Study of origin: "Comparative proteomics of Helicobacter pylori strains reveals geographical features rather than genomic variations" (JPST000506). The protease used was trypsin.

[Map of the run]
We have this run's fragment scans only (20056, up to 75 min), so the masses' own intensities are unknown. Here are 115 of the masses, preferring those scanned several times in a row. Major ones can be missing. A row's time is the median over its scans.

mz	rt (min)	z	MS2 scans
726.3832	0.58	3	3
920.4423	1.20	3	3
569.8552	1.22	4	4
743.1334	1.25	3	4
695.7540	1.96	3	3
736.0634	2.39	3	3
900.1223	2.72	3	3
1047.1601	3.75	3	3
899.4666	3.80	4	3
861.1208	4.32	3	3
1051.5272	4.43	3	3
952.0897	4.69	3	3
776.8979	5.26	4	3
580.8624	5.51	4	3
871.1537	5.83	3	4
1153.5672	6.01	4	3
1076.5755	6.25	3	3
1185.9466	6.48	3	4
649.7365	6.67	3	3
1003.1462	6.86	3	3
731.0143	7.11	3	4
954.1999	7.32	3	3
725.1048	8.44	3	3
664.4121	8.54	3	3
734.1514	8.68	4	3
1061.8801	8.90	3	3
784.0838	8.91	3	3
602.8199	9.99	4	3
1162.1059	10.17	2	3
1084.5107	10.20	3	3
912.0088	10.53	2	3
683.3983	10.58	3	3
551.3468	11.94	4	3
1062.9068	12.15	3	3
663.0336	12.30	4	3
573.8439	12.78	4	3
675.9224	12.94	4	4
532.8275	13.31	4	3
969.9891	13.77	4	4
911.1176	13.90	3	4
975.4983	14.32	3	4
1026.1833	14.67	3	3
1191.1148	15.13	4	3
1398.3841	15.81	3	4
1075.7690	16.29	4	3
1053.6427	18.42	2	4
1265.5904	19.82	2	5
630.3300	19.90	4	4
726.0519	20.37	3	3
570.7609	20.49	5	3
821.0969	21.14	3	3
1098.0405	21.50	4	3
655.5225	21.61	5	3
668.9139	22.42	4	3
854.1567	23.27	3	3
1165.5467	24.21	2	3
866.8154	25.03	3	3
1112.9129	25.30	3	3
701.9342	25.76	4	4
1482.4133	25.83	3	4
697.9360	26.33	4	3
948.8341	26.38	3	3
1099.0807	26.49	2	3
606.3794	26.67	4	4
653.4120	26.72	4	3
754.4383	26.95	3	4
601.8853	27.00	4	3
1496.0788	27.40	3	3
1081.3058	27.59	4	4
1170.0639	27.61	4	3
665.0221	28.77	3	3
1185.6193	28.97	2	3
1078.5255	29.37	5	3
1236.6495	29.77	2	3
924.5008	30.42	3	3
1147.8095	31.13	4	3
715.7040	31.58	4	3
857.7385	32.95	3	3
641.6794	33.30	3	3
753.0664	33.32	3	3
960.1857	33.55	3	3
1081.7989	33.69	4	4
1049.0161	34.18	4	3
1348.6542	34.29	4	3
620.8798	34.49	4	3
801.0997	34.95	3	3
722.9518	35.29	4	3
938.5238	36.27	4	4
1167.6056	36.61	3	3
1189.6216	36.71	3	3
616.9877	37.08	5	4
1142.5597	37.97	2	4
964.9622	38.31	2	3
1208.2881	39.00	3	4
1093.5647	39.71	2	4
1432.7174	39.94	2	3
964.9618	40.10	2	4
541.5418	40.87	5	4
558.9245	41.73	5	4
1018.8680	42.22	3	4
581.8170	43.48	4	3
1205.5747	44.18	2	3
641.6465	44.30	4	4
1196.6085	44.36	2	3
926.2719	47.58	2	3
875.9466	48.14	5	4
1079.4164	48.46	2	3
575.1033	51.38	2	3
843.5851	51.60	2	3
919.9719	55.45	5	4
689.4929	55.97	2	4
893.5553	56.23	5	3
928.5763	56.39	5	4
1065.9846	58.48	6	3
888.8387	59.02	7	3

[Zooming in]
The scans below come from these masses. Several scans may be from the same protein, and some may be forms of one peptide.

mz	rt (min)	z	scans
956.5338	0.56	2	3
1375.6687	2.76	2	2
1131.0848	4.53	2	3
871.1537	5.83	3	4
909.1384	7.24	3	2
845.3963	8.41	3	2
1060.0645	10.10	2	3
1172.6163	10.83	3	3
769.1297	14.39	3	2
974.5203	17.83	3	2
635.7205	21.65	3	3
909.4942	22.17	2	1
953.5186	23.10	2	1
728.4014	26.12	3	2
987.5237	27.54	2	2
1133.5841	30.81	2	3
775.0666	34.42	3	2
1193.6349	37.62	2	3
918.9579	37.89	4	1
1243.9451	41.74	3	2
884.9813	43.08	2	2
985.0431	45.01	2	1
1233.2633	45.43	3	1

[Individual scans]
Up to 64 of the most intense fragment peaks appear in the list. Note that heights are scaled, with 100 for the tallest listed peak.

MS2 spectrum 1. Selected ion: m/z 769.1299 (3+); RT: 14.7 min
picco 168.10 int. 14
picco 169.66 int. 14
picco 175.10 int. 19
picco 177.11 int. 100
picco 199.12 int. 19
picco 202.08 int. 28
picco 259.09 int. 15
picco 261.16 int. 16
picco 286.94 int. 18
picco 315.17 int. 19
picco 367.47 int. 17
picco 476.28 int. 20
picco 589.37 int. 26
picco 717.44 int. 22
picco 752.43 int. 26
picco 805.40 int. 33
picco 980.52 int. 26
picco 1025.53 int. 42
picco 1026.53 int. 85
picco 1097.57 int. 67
Annotated peaks: y4+ at 476.28, y5+ +I at 589.37, y6+ +Y at 752.43, y12++ at 717.44
Match: LEAIFKGLDKLIIVYISLEK
P(correct): 0.60
Source protein: DUF262 domain-containing protein (AA977_02465, A0A1A9HGZ2), if the peptide is right

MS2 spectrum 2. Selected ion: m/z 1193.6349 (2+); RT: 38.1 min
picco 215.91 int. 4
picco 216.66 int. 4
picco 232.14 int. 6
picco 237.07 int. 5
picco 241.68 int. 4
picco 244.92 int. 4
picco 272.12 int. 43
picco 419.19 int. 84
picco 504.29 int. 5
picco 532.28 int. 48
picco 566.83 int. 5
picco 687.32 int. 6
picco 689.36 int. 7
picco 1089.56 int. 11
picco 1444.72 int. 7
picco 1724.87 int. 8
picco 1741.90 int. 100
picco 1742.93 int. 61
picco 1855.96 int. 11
Annotated peaks: y2+ +GR at 232.14, y6+ at 689.36, y10+ at 1089.56, y13+ +NQL at 1444.72, y16+ +PSL at 1741.90, b2+ +[+57.0215]-VD at 272.12, b3+ +F at 419.19, b4+ +I at 532.28, y16-NH3+ at 1724.87, y16+ isotope at 1742.93
Match: [+57.0215]-VDFILPSLNQLEGTITNIEGR
P(correct): 0.40
Source protein: NADH dehydrogenase (B0X69_08510, A0A4Y4WQZ7), if the peptide is right

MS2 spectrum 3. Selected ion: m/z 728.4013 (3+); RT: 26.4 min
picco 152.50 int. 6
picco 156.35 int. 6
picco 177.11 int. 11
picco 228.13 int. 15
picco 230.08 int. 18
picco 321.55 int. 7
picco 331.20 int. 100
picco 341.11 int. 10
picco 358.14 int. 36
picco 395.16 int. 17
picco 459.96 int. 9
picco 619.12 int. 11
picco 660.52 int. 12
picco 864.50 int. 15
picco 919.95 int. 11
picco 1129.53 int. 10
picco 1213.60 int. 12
Annotated peaks: y3+ +PSK at 331.20, b2+ +DN at 230.08, b3+ +Q at 358.14, b3-NH3+ at 341.11, internal QV at 228.13
Match: DNQVLFQFLHLGVDLIPSK
P(correct): 0.60
Source protein: a variant or close relative of M23 family metallopeptidase (HG562_02210, A0AAE7P6E0), if the peptide is right

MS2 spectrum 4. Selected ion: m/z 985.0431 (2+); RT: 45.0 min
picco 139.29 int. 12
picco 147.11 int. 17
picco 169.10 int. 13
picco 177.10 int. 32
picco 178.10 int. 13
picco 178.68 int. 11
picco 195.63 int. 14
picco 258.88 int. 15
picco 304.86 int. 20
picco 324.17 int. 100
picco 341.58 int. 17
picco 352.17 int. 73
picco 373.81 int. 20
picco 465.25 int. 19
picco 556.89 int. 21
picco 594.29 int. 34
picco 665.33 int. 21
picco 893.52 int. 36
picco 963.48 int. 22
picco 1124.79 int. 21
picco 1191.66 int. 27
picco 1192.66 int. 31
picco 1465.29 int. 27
Annotated peaks: y1+ +K at 147.11, y8+ at 893.52, y11+ +NAL at 1191.66, b2+ +[+57.0215]-FF at 352.17, b3+ +L at 465.25, b4+ +E at 594.29, b5+ +A at 665.33, b8+ +LNA at 963.48, a1+ at 177.10, a2+ at 324.17, y11+ isotope at 1192.66
Match: [+57.0215]-FFLEALNALGTTQFVLK
P(correct): 0.75
Source protein: a variant or close relative of Beta sliding clamp (dnaN, O25242), if the peptide is right

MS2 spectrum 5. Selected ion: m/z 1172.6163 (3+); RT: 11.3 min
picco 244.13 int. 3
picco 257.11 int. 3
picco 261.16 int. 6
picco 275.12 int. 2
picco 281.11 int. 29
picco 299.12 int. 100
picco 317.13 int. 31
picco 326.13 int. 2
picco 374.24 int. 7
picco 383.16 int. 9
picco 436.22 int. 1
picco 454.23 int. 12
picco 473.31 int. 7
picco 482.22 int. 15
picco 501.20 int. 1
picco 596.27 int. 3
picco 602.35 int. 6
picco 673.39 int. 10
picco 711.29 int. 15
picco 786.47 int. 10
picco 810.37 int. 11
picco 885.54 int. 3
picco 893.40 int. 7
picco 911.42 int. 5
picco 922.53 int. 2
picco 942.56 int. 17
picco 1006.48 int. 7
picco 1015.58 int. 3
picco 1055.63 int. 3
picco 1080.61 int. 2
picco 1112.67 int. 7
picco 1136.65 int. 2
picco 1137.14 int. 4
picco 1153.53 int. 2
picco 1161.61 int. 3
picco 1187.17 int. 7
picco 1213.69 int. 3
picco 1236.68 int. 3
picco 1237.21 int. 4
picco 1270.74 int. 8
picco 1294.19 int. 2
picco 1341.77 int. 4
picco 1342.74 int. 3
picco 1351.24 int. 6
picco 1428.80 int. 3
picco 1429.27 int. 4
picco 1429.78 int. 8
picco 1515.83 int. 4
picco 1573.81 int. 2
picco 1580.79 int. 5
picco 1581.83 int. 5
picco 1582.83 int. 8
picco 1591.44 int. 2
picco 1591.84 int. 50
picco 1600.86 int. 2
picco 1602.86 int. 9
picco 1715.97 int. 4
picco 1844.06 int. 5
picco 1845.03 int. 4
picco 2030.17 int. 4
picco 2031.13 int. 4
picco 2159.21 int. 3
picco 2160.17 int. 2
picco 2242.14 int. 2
Annotated peaks: no ion series assigned
Match: not identified

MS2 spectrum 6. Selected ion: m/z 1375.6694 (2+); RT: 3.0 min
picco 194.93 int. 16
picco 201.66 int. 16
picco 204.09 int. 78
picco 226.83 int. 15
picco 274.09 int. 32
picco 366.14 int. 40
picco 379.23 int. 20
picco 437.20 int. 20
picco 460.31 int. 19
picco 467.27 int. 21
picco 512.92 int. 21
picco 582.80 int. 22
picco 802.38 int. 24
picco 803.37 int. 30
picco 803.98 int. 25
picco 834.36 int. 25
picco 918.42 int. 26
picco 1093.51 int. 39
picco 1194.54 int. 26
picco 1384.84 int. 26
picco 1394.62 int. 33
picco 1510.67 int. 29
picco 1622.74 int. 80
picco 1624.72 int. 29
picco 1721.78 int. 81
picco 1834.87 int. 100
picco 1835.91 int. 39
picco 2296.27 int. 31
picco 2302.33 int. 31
Annotated peaks: y10+ at 1093.51, y11+ +T at 1194.54, y13+ +EA at 1394.62, y15+ +LD at 1622.74, y16+ +V at 1721.78, y17+ +L at 1834.87, b7+ at 803.37, y8-NH3+ at 918.42
Match: ALYDNPEILVLDEATSALDNETESK
P(correct): 0.90
Source protein: Multidrug transporter (BB406_02695, A0A083YGM0)

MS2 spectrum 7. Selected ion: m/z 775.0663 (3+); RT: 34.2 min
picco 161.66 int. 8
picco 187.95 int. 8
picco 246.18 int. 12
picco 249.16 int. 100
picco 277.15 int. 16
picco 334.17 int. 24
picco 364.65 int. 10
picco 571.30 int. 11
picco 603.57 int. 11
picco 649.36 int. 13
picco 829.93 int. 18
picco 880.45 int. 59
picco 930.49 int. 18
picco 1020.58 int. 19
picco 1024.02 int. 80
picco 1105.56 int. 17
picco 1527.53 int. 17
Annotated peaks: y2+ +VK at 246.18, y13++ at 829.93, y14++ +T at 880.45, y17++ +GMV at 1024.02, y18++ +Y at 1105.56, b2+ +LY at 277.15, b3+ +G at 334.17, a2+ at 249.16
Match: LYGMVTLDQIH[+57.0215]EIMQTFVK
P(correct): 0.20
Not ruled out: LYGMVTLDQIHEIM[+57.0215]QTFVK (prob. 0.10)
Source protein: 3-dehydroquinate dehydratase (aroQ, A0A1A9H9H9), if the peptide is right

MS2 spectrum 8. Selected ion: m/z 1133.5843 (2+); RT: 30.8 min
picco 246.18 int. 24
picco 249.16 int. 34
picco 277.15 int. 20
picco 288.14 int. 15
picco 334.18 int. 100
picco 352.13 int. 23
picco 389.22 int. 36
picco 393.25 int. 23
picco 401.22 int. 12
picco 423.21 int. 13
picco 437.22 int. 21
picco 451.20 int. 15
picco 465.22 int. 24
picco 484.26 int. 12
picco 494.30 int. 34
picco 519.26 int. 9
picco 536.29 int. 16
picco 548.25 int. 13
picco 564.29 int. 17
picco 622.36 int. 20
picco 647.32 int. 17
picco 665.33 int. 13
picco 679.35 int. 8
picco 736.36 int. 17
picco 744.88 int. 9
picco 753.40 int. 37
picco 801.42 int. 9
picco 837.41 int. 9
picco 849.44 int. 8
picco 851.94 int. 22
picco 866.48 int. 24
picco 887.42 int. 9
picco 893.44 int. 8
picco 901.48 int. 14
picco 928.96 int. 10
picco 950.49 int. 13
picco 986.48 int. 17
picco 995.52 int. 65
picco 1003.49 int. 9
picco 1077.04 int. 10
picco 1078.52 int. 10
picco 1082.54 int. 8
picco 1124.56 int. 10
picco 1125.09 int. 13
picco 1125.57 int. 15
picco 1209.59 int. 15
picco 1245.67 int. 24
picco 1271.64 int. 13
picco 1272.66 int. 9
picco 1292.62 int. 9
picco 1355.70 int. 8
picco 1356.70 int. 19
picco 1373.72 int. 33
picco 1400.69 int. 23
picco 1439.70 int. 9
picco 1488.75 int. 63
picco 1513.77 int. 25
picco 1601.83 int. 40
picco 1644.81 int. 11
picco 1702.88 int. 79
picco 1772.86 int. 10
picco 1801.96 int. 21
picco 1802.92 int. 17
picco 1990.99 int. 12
Annotated peaks: y2+ +VK at 246.18, y3+ +F at 393.25, y4+ +T at 494.30, y5+ +Q at 622.36, y6+ +M at 753.40, y7+ +I at 866.48, y8+ +E at 995.52, y10+ +IH at 1245.67, y11+ +Q at 1373.72, y12+ +D at 1488.75, y12++ at 744.88, y13+ +L at 1601.83, y13++ at 801.42, y14+ +T at 1702.88, y14++ at 851.94, y15+ +V at 1801.96, y15++ at 901.48, y18++ +YGM at 1077.04, b2+ +LY at 277.15, b3+ +G at 334.18, b4+ +M at 465.22, b5+ +V at 564.29, b6+ +T at 665.33, b8+ +LD at 893.44, b11+ +QIH at 1271.64, b12+ +E at 1400.69, b13+ +I at 1513.77, b14+ +M at 1644.81, b15+ +Q at 1772.86, y6-NH3+ at 736.36, y7-NH3+ at 849.44, y11-H2O+ at 1355.70, y11-NH3+ at 1356.70, b6-H2O+ at 647.32, b9-H2O+ at 1003.49, a2+ at 249.16, a4+ at 437.22, a5+ at 536.29, internal GMV at 288.14, internal YGM at 352.13, internal YGMV at 451.20, b11+ isotope at 1272.66
Match: LYGMVTLDQIHEIMQTFVK
P(correct): 0.99
Source protein: 3-dehydroquinate dehydratase (aroQ, A0A1A9H9H9)

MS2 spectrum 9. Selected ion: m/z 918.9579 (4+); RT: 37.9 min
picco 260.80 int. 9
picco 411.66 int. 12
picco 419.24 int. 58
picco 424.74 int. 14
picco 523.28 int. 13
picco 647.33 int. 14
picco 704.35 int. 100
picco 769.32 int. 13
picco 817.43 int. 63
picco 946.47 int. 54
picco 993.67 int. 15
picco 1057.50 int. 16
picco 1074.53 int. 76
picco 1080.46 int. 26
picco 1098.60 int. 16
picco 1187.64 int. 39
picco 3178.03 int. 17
Annotated peaks: y3+ +PFR at 419.24, y5+ +NN at 647.33, y6+ +G at 704.35, y7+ +L at 817.43, y8+ +E at 946.47, y9+ +Q at 1074.53, b10+ at 1080.46, y9-NH3+ at 1057.50
Match: TSTADFNNQTPQINQAQNLANTLIQELGNNPFR
P(correct): 0.90
Source protein: a variant or close relative of HopQ (hopQ, Q3KRW5)

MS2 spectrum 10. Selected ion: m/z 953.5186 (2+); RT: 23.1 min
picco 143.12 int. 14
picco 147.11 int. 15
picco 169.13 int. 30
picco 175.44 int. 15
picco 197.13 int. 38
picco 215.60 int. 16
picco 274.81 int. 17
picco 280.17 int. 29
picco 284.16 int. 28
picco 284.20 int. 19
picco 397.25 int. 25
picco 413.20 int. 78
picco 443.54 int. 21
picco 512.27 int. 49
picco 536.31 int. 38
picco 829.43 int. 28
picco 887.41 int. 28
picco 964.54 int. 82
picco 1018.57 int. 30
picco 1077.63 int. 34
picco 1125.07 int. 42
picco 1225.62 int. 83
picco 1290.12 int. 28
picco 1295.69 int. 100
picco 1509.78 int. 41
Annotated peaks: y1+ +K at 147.11, y4+ +FLE at 536.31, y8+ at 964.54, y9+ +I at 1077.63, y11+ +SM at 1295.69, y13+ +DV at 1509.78, b2+ +VP at 197.13, b3+ +S at 284.16, b4+ +L at 397.25, b5+ +D at 512.27, b8+ +VSM at 829.43, a2+ at 169.13, internal PSLD at 413.20
Match: VPSLDVSMIDLSLFLEK
P(correct): 0.99
Source protein: Glyceraldehyde-3-phosphate dehydrogenase (gapA, P55971)

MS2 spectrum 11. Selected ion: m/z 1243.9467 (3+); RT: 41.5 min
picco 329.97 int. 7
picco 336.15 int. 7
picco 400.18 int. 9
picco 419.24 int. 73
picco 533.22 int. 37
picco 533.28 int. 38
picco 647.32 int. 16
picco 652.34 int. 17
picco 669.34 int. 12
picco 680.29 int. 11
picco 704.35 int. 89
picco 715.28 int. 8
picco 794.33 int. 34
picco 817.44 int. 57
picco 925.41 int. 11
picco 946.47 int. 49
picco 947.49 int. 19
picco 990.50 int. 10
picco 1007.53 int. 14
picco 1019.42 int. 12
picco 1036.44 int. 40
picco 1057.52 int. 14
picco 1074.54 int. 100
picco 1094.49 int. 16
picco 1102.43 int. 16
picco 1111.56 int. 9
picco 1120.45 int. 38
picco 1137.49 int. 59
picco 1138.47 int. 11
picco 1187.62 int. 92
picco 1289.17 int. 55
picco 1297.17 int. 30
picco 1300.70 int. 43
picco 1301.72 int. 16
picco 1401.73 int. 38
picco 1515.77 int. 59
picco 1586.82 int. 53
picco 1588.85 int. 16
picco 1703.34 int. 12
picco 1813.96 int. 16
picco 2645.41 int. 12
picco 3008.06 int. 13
Annotated peaks: y3+ +PFR at 419.24, y4+ +N at 533.28, y5+ +N at 647.32, y6+ +G at 704.35, y7+ +L at 817.44, y8+ +E at 946.47, y9+ +Q at 1074.54, y10+ +I at 1187.62, y11+ +L at 1300.70, y12+ +T at 1401.73, y13+ +N at 1515.77, y14+ +A at 1586.82, y16+ +NL at 1813.96, y23++ at 1297.17, b5+ at 533.22, b6+ +F at 680.29, b7+ +N at 794.33, b9+ +NQ at 1036.44, b10+ +T at 1137.49, y9-NH3+ at 1057.52, b4-H2O+ at 400.18, b9-NH3+ at 1019.42, b10-NH3+ at 1120.45, internal PQINQA at 652.34, b10+ isotope at 1138.47, y11+ isotope at 1301.72
Match: [+57.0215]-TSTADFNNQTPQINQAQNLANTLIQELGNNPFR
P(correct): 0.30
Not ruled out: TSTAD[+57.0215]FNNQTPQINQAQNLANTLIQELGNNPFR (prob. 0.10)
Source protein: a variant or close relative of HopQ (hopQ, Q3KRW5), if the peptide is right

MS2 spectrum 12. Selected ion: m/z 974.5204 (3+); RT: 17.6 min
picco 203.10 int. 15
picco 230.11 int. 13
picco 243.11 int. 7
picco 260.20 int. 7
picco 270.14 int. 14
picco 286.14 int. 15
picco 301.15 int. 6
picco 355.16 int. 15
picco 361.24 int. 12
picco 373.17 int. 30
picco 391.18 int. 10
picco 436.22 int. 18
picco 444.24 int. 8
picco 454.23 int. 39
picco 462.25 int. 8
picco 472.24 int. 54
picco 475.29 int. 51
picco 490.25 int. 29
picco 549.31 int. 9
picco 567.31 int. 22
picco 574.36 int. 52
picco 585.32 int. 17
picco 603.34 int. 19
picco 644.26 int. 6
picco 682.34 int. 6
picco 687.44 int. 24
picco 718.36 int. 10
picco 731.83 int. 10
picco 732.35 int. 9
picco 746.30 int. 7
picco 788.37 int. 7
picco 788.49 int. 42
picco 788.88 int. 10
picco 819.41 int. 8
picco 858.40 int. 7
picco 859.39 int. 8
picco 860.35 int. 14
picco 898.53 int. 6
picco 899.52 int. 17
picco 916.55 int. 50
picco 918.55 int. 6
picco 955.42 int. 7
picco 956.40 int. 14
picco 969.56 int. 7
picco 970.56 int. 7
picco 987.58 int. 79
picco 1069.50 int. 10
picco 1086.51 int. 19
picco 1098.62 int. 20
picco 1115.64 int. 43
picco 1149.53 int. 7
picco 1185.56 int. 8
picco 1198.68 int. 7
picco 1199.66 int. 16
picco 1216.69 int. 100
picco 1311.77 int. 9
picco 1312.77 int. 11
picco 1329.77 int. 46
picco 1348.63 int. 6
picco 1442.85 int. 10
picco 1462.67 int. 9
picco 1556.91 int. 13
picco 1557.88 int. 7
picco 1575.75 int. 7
Annotated peaks: y2+ +LK at 260.20, y3+ +T at 361.24, y4+ +N at 475.29, b2+ +TT at 203.10, b4+ +TS at 391.18, b5+ +V at 490.25, b6+ +I at 603.34, b7+ +D at 718.36, b8+ +T at 819.41, b11+ +TND at 1149.53, b13+ +AQ at 1348.63, b14+ +N at 1462.67, b15+ +L at 1575.75, b3-H2O+ at 286.14, b4-H2O+ at 373.17, b5-H2O+ at 472.24, b6-H2O+ at 585.32, a5+ at 462.25, internal TQA at 301.15
Match: TTTSVIDTTNDAQNLLTQAQTIINTLK with an M+3 precursor
P(correct): 0.98
Source protein: a variant or close relative of HopQ (hopQ, Q3KRW5)

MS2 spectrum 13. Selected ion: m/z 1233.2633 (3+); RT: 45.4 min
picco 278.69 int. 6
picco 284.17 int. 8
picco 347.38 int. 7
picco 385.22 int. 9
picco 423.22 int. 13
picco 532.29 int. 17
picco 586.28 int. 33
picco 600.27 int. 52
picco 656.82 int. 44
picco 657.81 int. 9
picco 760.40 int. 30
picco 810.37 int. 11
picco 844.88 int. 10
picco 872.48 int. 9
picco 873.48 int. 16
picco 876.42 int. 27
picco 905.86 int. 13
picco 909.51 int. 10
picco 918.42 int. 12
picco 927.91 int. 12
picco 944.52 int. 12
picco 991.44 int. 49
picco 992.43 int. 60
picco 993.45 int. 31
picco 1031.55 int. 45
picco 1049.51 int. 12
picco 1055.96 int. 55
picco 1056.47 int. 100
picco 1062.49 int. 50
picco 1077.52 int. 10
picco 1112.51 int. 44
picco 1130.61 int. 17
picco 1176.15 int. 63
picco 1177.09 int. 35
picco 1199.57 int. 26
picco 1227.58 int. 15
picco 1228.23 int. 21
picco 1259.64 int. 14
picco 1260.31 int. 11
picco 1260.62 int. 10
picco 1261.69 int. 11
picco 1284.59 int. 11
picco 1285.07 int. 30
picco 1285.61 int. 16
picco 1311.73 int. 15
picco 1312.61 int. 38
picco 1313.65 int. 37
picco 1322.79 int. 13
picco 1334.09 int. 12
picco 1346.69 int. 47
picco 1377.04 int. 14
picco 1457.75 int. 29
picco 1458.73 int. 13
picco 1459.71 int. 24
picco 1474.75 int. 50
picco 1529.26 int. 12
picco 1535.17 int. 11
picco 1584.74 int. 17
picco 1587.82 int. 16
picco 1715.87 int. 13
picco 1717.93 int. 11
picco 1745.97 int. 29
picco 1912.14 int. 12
Annotated peaks: y2+ +HK at 284.17, y6+ at 760.40, y7+ +I at 873.48, y8+ +A at 944.52, y9+ +S at 1031.55, y10+ +V at 1130.61, y11+ +E at 1259.64, y12+ +S at 1346.69, y13+ +Q at 1474.75, y14+ +I at 1587.82, y15+ +Q at 1715.87, b3+ +VRE at 385.22, b4+ +F at 532.29, b7+ +TQD at 876.42, b8+ +D at 991.44, b9+ +A at 1062.49, b10++ +H at 600.27, b11+ +I at 1312.61, b11++ at 656.82, b12+ +F at 1459.71, b13++ +C[+57.0215] at 810.37, b17++ at 1055.96, b18++ +I at 1112.51, b21++ +QSE at 1284.59, b22++ +V at 1334.09, y13-NH3+ at 1457.75, b14-H2O++ at 844.88, b15-H2O++ at 918.42, prec-NH3+++ at 1227.58, b8+ isotope at 992.43, b17++ isotope at 1056.47, y13-NH3+ isotope at 1458.73
Match: VREFTQDDAHIFC[+57.0215]SFEQIQSEVSAILDFTHK
P(correct): 0.99
Source protein: Threonine--tRNA ligase (thrS, P56071)

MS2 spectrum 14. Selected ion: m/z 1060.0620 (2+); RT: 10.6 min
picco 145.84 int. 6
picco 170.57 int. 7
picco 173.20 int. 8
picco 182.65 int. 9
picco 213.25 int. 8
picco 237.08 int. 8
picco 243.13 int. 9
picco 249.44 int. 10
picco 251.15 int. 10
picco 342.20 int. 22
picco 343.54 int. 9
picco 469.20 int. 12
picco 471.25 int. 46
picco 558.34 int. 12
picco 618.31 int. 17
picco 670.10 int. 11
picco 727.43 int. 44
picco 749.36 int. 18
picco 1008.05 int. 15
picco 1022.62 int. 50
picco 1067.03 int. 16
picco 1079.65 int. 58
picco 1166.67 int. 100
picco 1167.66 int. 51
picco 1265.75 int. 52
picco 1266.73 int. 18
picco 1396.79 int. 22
Annotated peaks: y11+ at 1266.73, b2+ +IE at 243.13, b3+ +V at 342.20
Match: IEVGEDIPTHTQAQIPKSR
P(correct): 0.60
Source protein: a variant or close relative of DUF3519 domain-containing protein (HGK51_00980, A0ABD7CBX0), if the peptide is right

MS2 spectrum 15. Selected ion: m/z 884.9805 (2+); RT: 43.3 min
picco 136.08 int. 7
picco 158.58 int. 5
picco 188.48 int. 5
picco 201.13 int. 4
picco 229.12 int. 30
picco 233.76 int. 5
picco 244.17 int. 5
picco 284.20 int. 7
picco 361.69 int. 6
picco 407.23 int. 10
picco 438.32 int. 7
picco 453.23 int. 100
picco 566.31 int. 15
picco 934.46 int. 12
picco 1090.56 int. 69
Annotated peaks: y2+ +PK at 244.17, y8+ at 934.46, y10+ +GV at 1090.56, b4+ at 453.23, b5+ +L at 566.31, internal LD-CO at 201.13, internal LD at 229.12, internal LIG at 284.20
Match: [-17.0265]-QILDLIGVDFNLNSPK
P(correct): 0.90
Source protein: DNA polymerase I (polA, Q9ZJE9)

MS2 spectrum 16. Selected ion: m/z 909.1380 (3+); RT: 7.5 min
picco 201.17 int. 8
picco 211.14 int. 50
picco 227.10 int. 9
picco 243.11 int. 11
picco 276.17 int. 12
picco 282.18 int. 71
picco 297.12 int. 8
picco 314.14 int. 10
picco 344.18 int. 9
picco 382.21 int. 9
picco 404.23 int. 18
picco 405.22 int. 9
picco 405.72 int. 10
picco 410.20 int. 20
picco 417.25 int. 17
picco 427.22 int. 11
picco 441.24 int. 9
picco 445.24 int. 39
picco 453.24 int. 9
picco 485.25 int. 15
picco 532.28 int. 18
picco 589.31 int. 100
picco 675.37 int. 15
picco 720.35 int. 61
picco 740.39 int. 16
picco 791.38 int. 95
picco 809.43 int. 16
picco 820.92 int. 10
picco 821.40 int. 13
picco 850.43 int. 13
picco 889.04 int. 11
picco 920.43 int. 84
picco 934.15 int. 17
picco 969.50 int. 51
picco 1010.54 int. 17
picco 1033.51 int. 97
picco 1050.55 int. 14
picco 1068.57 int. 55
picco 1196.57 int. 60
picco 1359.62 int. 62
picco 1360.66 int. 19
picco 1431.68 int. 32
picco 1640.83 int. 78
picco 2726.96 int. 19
Annotated peaks: y2+ +TR at 276.17, y3+ +Q at 404.23, y4+ +Q at 532.28, y5+ +G at 589.31, y6+ +M at 720.35, y7+ +A at 791.38, y8+ +E at 920.43, y9+ +L at 1033.51, y10+ +Y at 1196.57, y11+ +Y at 1359.62, b2+ +QN at 243.11, b3+ +A at 314.14, b4+ +I at 427.22, b7+ +ALE at 740.39, b10+ +SAA at 969.50, b11+ +V at 1068.57, b3-NH3+ at 297.12, b4-NH3+ at 410.20, b8-H2O+ at 809.43, b11-H2O+ at 1050.55
Match: QNAIALESAAVP[+15.9949]LAYYLEAMGQQTR with an M+1 precursor
P(correct): 0.90
Source protein: Hop family outer membrane protein HopI (hopI, A0AAE7P8B7)

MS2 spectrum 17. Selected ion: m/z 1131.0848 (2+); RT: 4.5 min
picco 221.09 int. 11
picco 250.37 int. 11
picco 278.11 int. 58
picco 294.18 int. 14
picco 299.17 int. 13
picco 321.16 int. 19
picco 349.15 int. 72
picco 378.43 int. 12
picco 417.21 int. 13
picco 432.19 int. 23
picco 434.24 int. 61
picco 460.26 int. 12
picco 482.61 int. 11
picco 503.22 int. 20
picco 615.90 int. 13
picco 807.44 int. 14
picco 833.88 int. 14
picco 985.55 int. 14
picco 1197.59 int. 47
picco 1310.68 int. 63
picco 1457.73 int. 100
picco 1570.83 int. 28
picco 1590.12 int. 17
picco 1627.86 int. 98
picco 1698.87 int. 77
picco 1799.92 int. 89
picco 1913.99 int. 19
Annotated peaks: y2+ +FK at 294.18, y6+ at 807.44, y9+ +NEF at 1197.59, y10+ +L at 1310.68, y11+ +F at 1457.73, y12+ +L at 1570.83, y13+ +G at 1627.86, y14+ +A at 1698.87, y15+ +T at 1799.92, b2+ +YG at 221.09, b3+ +G at 278.11, b4+ +A at 349.15, a4+ at 321.16, internal GGAI at 299.17
Match: YGGAITAGLFLNEFIRDEFK
P(correct): 0.99
Source protein: Cytosol aminopeptidase (pepA, O25294)

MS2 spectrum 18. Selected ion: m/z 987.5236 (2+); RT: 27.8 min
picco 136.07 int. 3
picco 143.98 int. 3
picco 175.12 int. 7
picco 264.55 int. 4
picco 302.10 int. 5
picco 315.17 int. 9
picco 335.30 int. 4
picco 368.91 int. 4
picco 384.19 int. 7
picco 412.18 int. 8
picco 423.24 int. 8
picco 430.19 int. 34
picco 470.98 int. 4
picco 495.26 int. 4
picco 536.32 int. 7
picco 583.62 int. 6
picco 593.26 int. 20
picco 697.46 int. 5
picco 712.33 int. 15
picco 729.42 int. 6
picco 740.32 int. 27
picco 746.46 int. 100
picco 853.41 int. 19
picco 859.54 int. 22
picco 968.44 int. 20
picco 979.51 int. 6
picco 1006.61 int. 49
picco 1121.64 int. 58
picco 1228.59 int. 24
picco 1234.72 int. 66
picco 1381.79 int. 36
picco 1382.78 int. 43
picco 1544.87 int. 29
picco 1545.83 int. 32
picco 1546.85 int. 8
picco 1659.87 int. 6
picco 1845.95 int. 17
Annotated peaks: y1+ +R at 175.12, y3+ +FT at 423.24, y4+ +I at 536.32, y6+ +PI at 746.46, y7+ +I at 859.54, y8+ +F at 1006.61, y9+ +D at 1121.64, y10+ +L at 1234.72, y11+ +F at 1381.79, y13+ +DY at 1659.87, y15+ +GE at 1845.95, b3+ +KGE at 315.17, b4+ +D at 430.19, b5+ +Y at 593.26, b6+ +F at 740.32, b7+ +L at 853.41, b8+ +D at 968.44, b10+ +FI at 1228.59, y6-NH3+ at 729.42, b4-H2O+ at 412.18, a6+ at 712.33, internal GED at 302.10, immonium Y at 136.07, y11+ isotope at 1382.78
Match: KGEDYFLDFIPIIFTR
P(correct): 0.99
Source protein: Metalloendopeptidase like protein (NCTC13338_01021, A0A377IRH3)

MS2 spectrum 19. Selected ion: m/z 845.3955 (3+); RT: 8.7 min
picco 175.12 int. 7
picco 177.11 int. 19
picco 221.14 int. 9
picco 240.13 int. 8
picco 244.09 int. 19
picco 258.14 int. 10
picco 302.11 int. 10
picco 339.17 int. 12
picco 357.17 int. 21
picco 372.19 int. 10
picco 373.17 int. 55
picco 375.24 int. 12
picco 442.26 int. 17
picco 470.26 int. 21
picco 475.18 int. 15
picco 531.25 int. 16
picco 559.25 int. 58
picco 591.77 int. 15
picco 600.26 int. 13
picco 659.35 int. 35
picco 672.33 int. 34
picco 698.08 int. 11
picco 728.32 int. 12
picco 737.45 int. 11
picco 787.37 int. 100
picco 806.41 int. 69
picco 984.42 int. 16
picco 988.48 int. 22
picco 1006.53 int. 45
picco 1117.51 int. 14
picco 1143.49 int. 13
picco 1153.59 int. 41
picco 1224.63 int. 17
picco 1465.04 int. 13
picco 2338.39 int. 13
Annotated peaks: no ion series assigned
Match: no confident match

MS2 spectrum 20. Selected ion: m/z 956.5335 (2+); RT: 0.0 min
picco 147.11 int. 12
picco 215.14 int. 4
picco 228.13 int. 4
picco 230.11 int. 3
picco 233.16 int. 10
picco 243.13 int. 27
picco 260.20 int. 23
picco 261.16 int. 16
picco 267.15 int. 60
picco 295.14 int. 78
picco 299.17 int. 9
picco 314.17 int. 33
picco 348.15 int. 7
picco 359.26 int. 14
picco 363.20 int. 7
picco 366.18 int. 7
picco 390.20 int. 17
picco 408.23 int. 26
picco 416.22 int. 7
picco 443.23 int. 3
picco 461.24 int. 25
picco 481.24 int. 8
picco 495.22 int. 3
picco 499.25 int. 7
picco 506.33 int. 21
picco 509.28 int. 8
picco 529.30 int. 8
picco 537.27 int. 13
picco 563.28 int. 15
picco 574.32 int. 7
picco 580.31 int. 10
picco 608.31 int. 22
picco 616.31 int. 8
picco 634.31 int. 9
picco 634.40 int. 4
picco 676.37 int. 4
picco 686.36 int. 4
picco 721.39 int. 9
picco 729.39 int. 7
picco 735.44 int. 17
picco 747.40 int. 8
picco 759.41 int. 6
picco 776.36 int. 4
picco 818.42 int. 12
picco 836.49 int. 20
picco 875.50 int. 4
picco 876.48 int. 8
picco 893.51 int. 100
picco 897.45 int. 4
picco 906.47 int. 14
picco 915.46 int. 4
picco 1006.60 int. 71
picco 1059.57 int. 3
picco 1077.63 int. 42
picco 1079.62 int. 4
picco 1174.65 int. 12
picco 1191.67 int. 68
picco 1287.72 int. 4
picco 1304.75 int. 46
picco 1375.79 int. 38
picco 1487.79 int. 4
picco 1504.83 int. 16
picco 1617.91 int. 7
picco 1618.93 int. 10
Annotated peaks: y1+ +K at 147.11, y2+ +L at 260.20, y3+ +V at 359.26, y4+ +F at 506.33, y6+ +TQ at 735.44, y7+ +T at 836.49, y8+ +G at 893.51, y9+ +L at 1006.60, y10+ +A at 1077.63, y11+ +N at 1191.67, y12+ +L at 1304.75, y13+ +A at 1375.79, y14+ +E at 1504.83, y15+ +L at 1617.91, b2+ +FF at 295.14, b3+ +L at 408.23, b4+ +E at 537.27, b5+ +A at 608.31, b6+ +L at 721.39, b8+ +NA at 906.47, y8-H2O+ at 875.50, y8-NH3+ at 876.48, y11-NH3+ at 1174.65, y12-NH3+ at 1287.72, a2+ at 267.15, a4+ at 509.28, a5+ at 580.31, internal LE-CO at 215.14, internal LN at 228.13, internal TQ at 230.11, internal FL-CO at 233.16, internal LE at 243.13, internal FL at 261.16, internal ALN at 299.17, internal LEA at 314.17, internal FLE at 390.20, internal FLEA at 461.24, y15+ isotope at 1618.93
Match: FFLEALNALGTTQFVLK
P(correct): 0.99
Source protein: a variant or close relative of Beta sliding clamp (dnaN, O25242)

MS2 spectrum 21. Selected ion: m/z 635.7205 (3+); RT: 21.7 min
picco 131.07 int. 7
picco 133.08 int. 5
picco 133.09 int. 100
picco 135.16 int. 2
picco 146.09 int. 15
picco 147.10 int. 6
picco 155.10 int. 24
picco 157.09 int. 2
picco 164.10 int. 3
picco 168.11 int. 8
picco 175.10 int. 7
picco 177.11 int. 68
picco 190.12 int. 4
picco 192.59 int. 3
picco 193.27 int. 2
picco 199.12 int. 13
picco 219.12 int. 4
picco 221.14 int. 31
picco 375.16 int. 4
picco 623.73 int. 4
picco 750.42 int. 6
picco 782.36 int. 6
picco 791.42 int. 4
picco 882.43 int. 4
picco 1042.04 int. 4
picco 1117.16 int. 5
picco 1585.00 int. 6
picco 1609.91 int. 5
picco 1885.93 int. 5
Annotated peaks: no ion series assigned
Match: unassigned

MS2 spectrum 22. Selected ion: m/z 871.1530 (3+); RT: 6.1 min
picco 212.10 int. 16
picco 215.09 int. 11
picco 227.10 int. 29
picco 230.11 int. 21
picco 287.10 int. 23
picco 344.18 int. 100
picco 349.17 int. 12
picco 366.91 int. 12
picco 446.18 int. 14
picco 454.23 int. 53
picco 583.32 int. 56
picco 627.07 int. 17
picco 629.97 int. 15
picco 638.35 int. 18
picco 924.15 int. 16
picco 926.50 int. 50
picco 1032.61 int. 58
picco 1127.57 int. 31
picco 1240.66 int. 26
Annotated peaks: no ion series assigned
Match: no confident match

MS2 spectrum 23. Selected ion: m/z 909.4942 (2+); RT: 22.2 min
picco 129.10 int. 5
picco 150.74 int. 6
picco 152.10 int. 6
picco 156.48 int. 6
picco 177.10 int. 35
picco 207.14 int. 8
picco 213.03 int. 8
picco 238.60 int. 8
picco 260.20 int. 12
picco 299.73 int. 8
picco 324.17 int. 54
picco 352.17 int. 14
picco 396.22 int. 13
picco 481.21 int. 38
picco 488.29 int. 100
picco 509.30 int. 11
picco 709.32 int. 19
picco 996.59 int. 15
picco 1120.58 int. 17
Annotated peaks: y2+ +IK at 260.20, y4+ +PM at 488.29, y9+ at 996.59, b2+ +[+57.0215]-FF at 352.17, b3+ +E at 481.21, b5+ +LD at 709.32, y1-H2O+ at 129.10, a1+ at 177.10, a2+ at 324.17, internal IPNA at 396.22, internal PNALI at 509.30
Match: [+57.0215]-FFELDIPNALIPMIK
P(correct): 0.40
Source protein: Acid--amine ligase YgiC (ygiC, A0AAD1G4H9), if the peptide is right

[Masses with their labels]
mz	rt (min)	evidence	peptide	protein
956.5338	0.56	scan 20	FFLEALNALGTTQFVLK	a variant or close relative of dnaN
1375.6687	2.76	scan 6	ALYDNPEILVLDEATSALDNETESK	Multidrug transporter (A0A083YGM0)
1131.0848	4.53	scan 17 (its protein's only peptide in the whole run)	YGGAITAGLFLNEFIRDEFK	pepA (rests on one peptide)
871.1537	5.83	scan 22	not assigned	-
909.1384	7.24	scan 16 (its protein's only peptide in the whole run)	QNAIALESAAVP[+15.9949]LAYYLEAMGQQTR with an M+1 precursor	hopI (rests on one peptide)
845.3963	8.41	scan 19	not assigned	-
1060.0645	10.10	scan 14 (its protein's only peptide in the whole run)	IEVGEDIPTHTQAQIPKSR (uncertain)	a variant or close relative of DUF3519 domain-containing protein (A0ABD7CBX0), if the peptide is right (rests on one peptide)
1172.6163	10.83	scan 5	not assigned	-
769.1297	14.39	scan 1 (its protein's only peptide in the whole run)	LEAIFKGLDKLIIVYISLEK (uncertain)	DUF262 domain-containing protein (A0A1A9HGZ2), if the peptide is right (rests on one peptide)
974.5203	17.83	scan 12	TTTSVIDTTNDAQNLLTQAQTIINTLK with an M+3 precursor	a variant or close relative of hopQ
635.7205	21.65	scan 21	not assigned	-
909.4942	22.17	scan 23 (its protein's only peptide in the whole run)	[+57.0215]-FFELDIPNALIPMIK (only a guess)	ygiC, if the peptide is right (rests on one peptide)
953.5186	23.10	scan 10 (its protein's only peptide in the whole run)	VPSLDVSMIDLSLFLEK	gapA (rests on one peptide)
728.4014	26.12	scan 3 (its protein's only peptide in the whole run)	DNQVLFQFLHLGVDLIPSK (uncertain)	a variant or close relative of M23 family metallopeptidase (A0AAE7P6E0), if the peptide is right (rests on one peptide)
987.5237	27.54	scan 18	KGEDYFLDFIPIIFTR	Metalloendopeptidase like protein (A0A377IRH3)
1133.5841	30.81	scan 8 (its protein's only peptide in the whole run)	LYGMVTLDQIHEIMQTFVK	aroQ (rests on one peptide)
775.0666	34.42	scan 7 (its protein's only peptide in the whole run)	LYGMVTLDQIH[+57.0215]EIMQTFVK (only a guess)	aroQ, if the peptide is right (rests on one peptide)
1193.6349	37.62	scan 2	[+57.0215]-VDFILPSLNQLEGTITNIEGR (only a guess)	NADH dehydrogenase (A0A4Y4WQZ7), if the peptide is right
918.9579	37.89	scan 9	TSTADFNNQTPQINQAQNLANTLIQELGNNPFR	a variant or close relative of hopQ
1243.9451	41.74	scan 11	[+57.0215]-TSTADFNNQTPQINQAQNLANTLIQELGNNPFR (only a guess)	a variant or close relative of hopQ, if the peptide is right
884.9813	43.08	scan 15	[-17.0265]-QILDLIGVDFNLNSPK	polA
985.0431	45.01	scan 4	[+57.0215]-FFLEALNALGTTQFVLK (uncertain)	a variant or close relative of dnaN, if the peptide is right
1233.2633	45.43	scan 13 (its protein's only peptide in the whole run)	VREFTQDDAHIFC[+57.0215]SFEQIQSEVSAILDFTHK	thrS (rests on one peptide)

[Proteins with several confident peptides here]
- Scans 9 and 12: 2 peptides of HopQ (hopQ, Q3KRW5) or of its close relatives. Scan 11 may belong here too.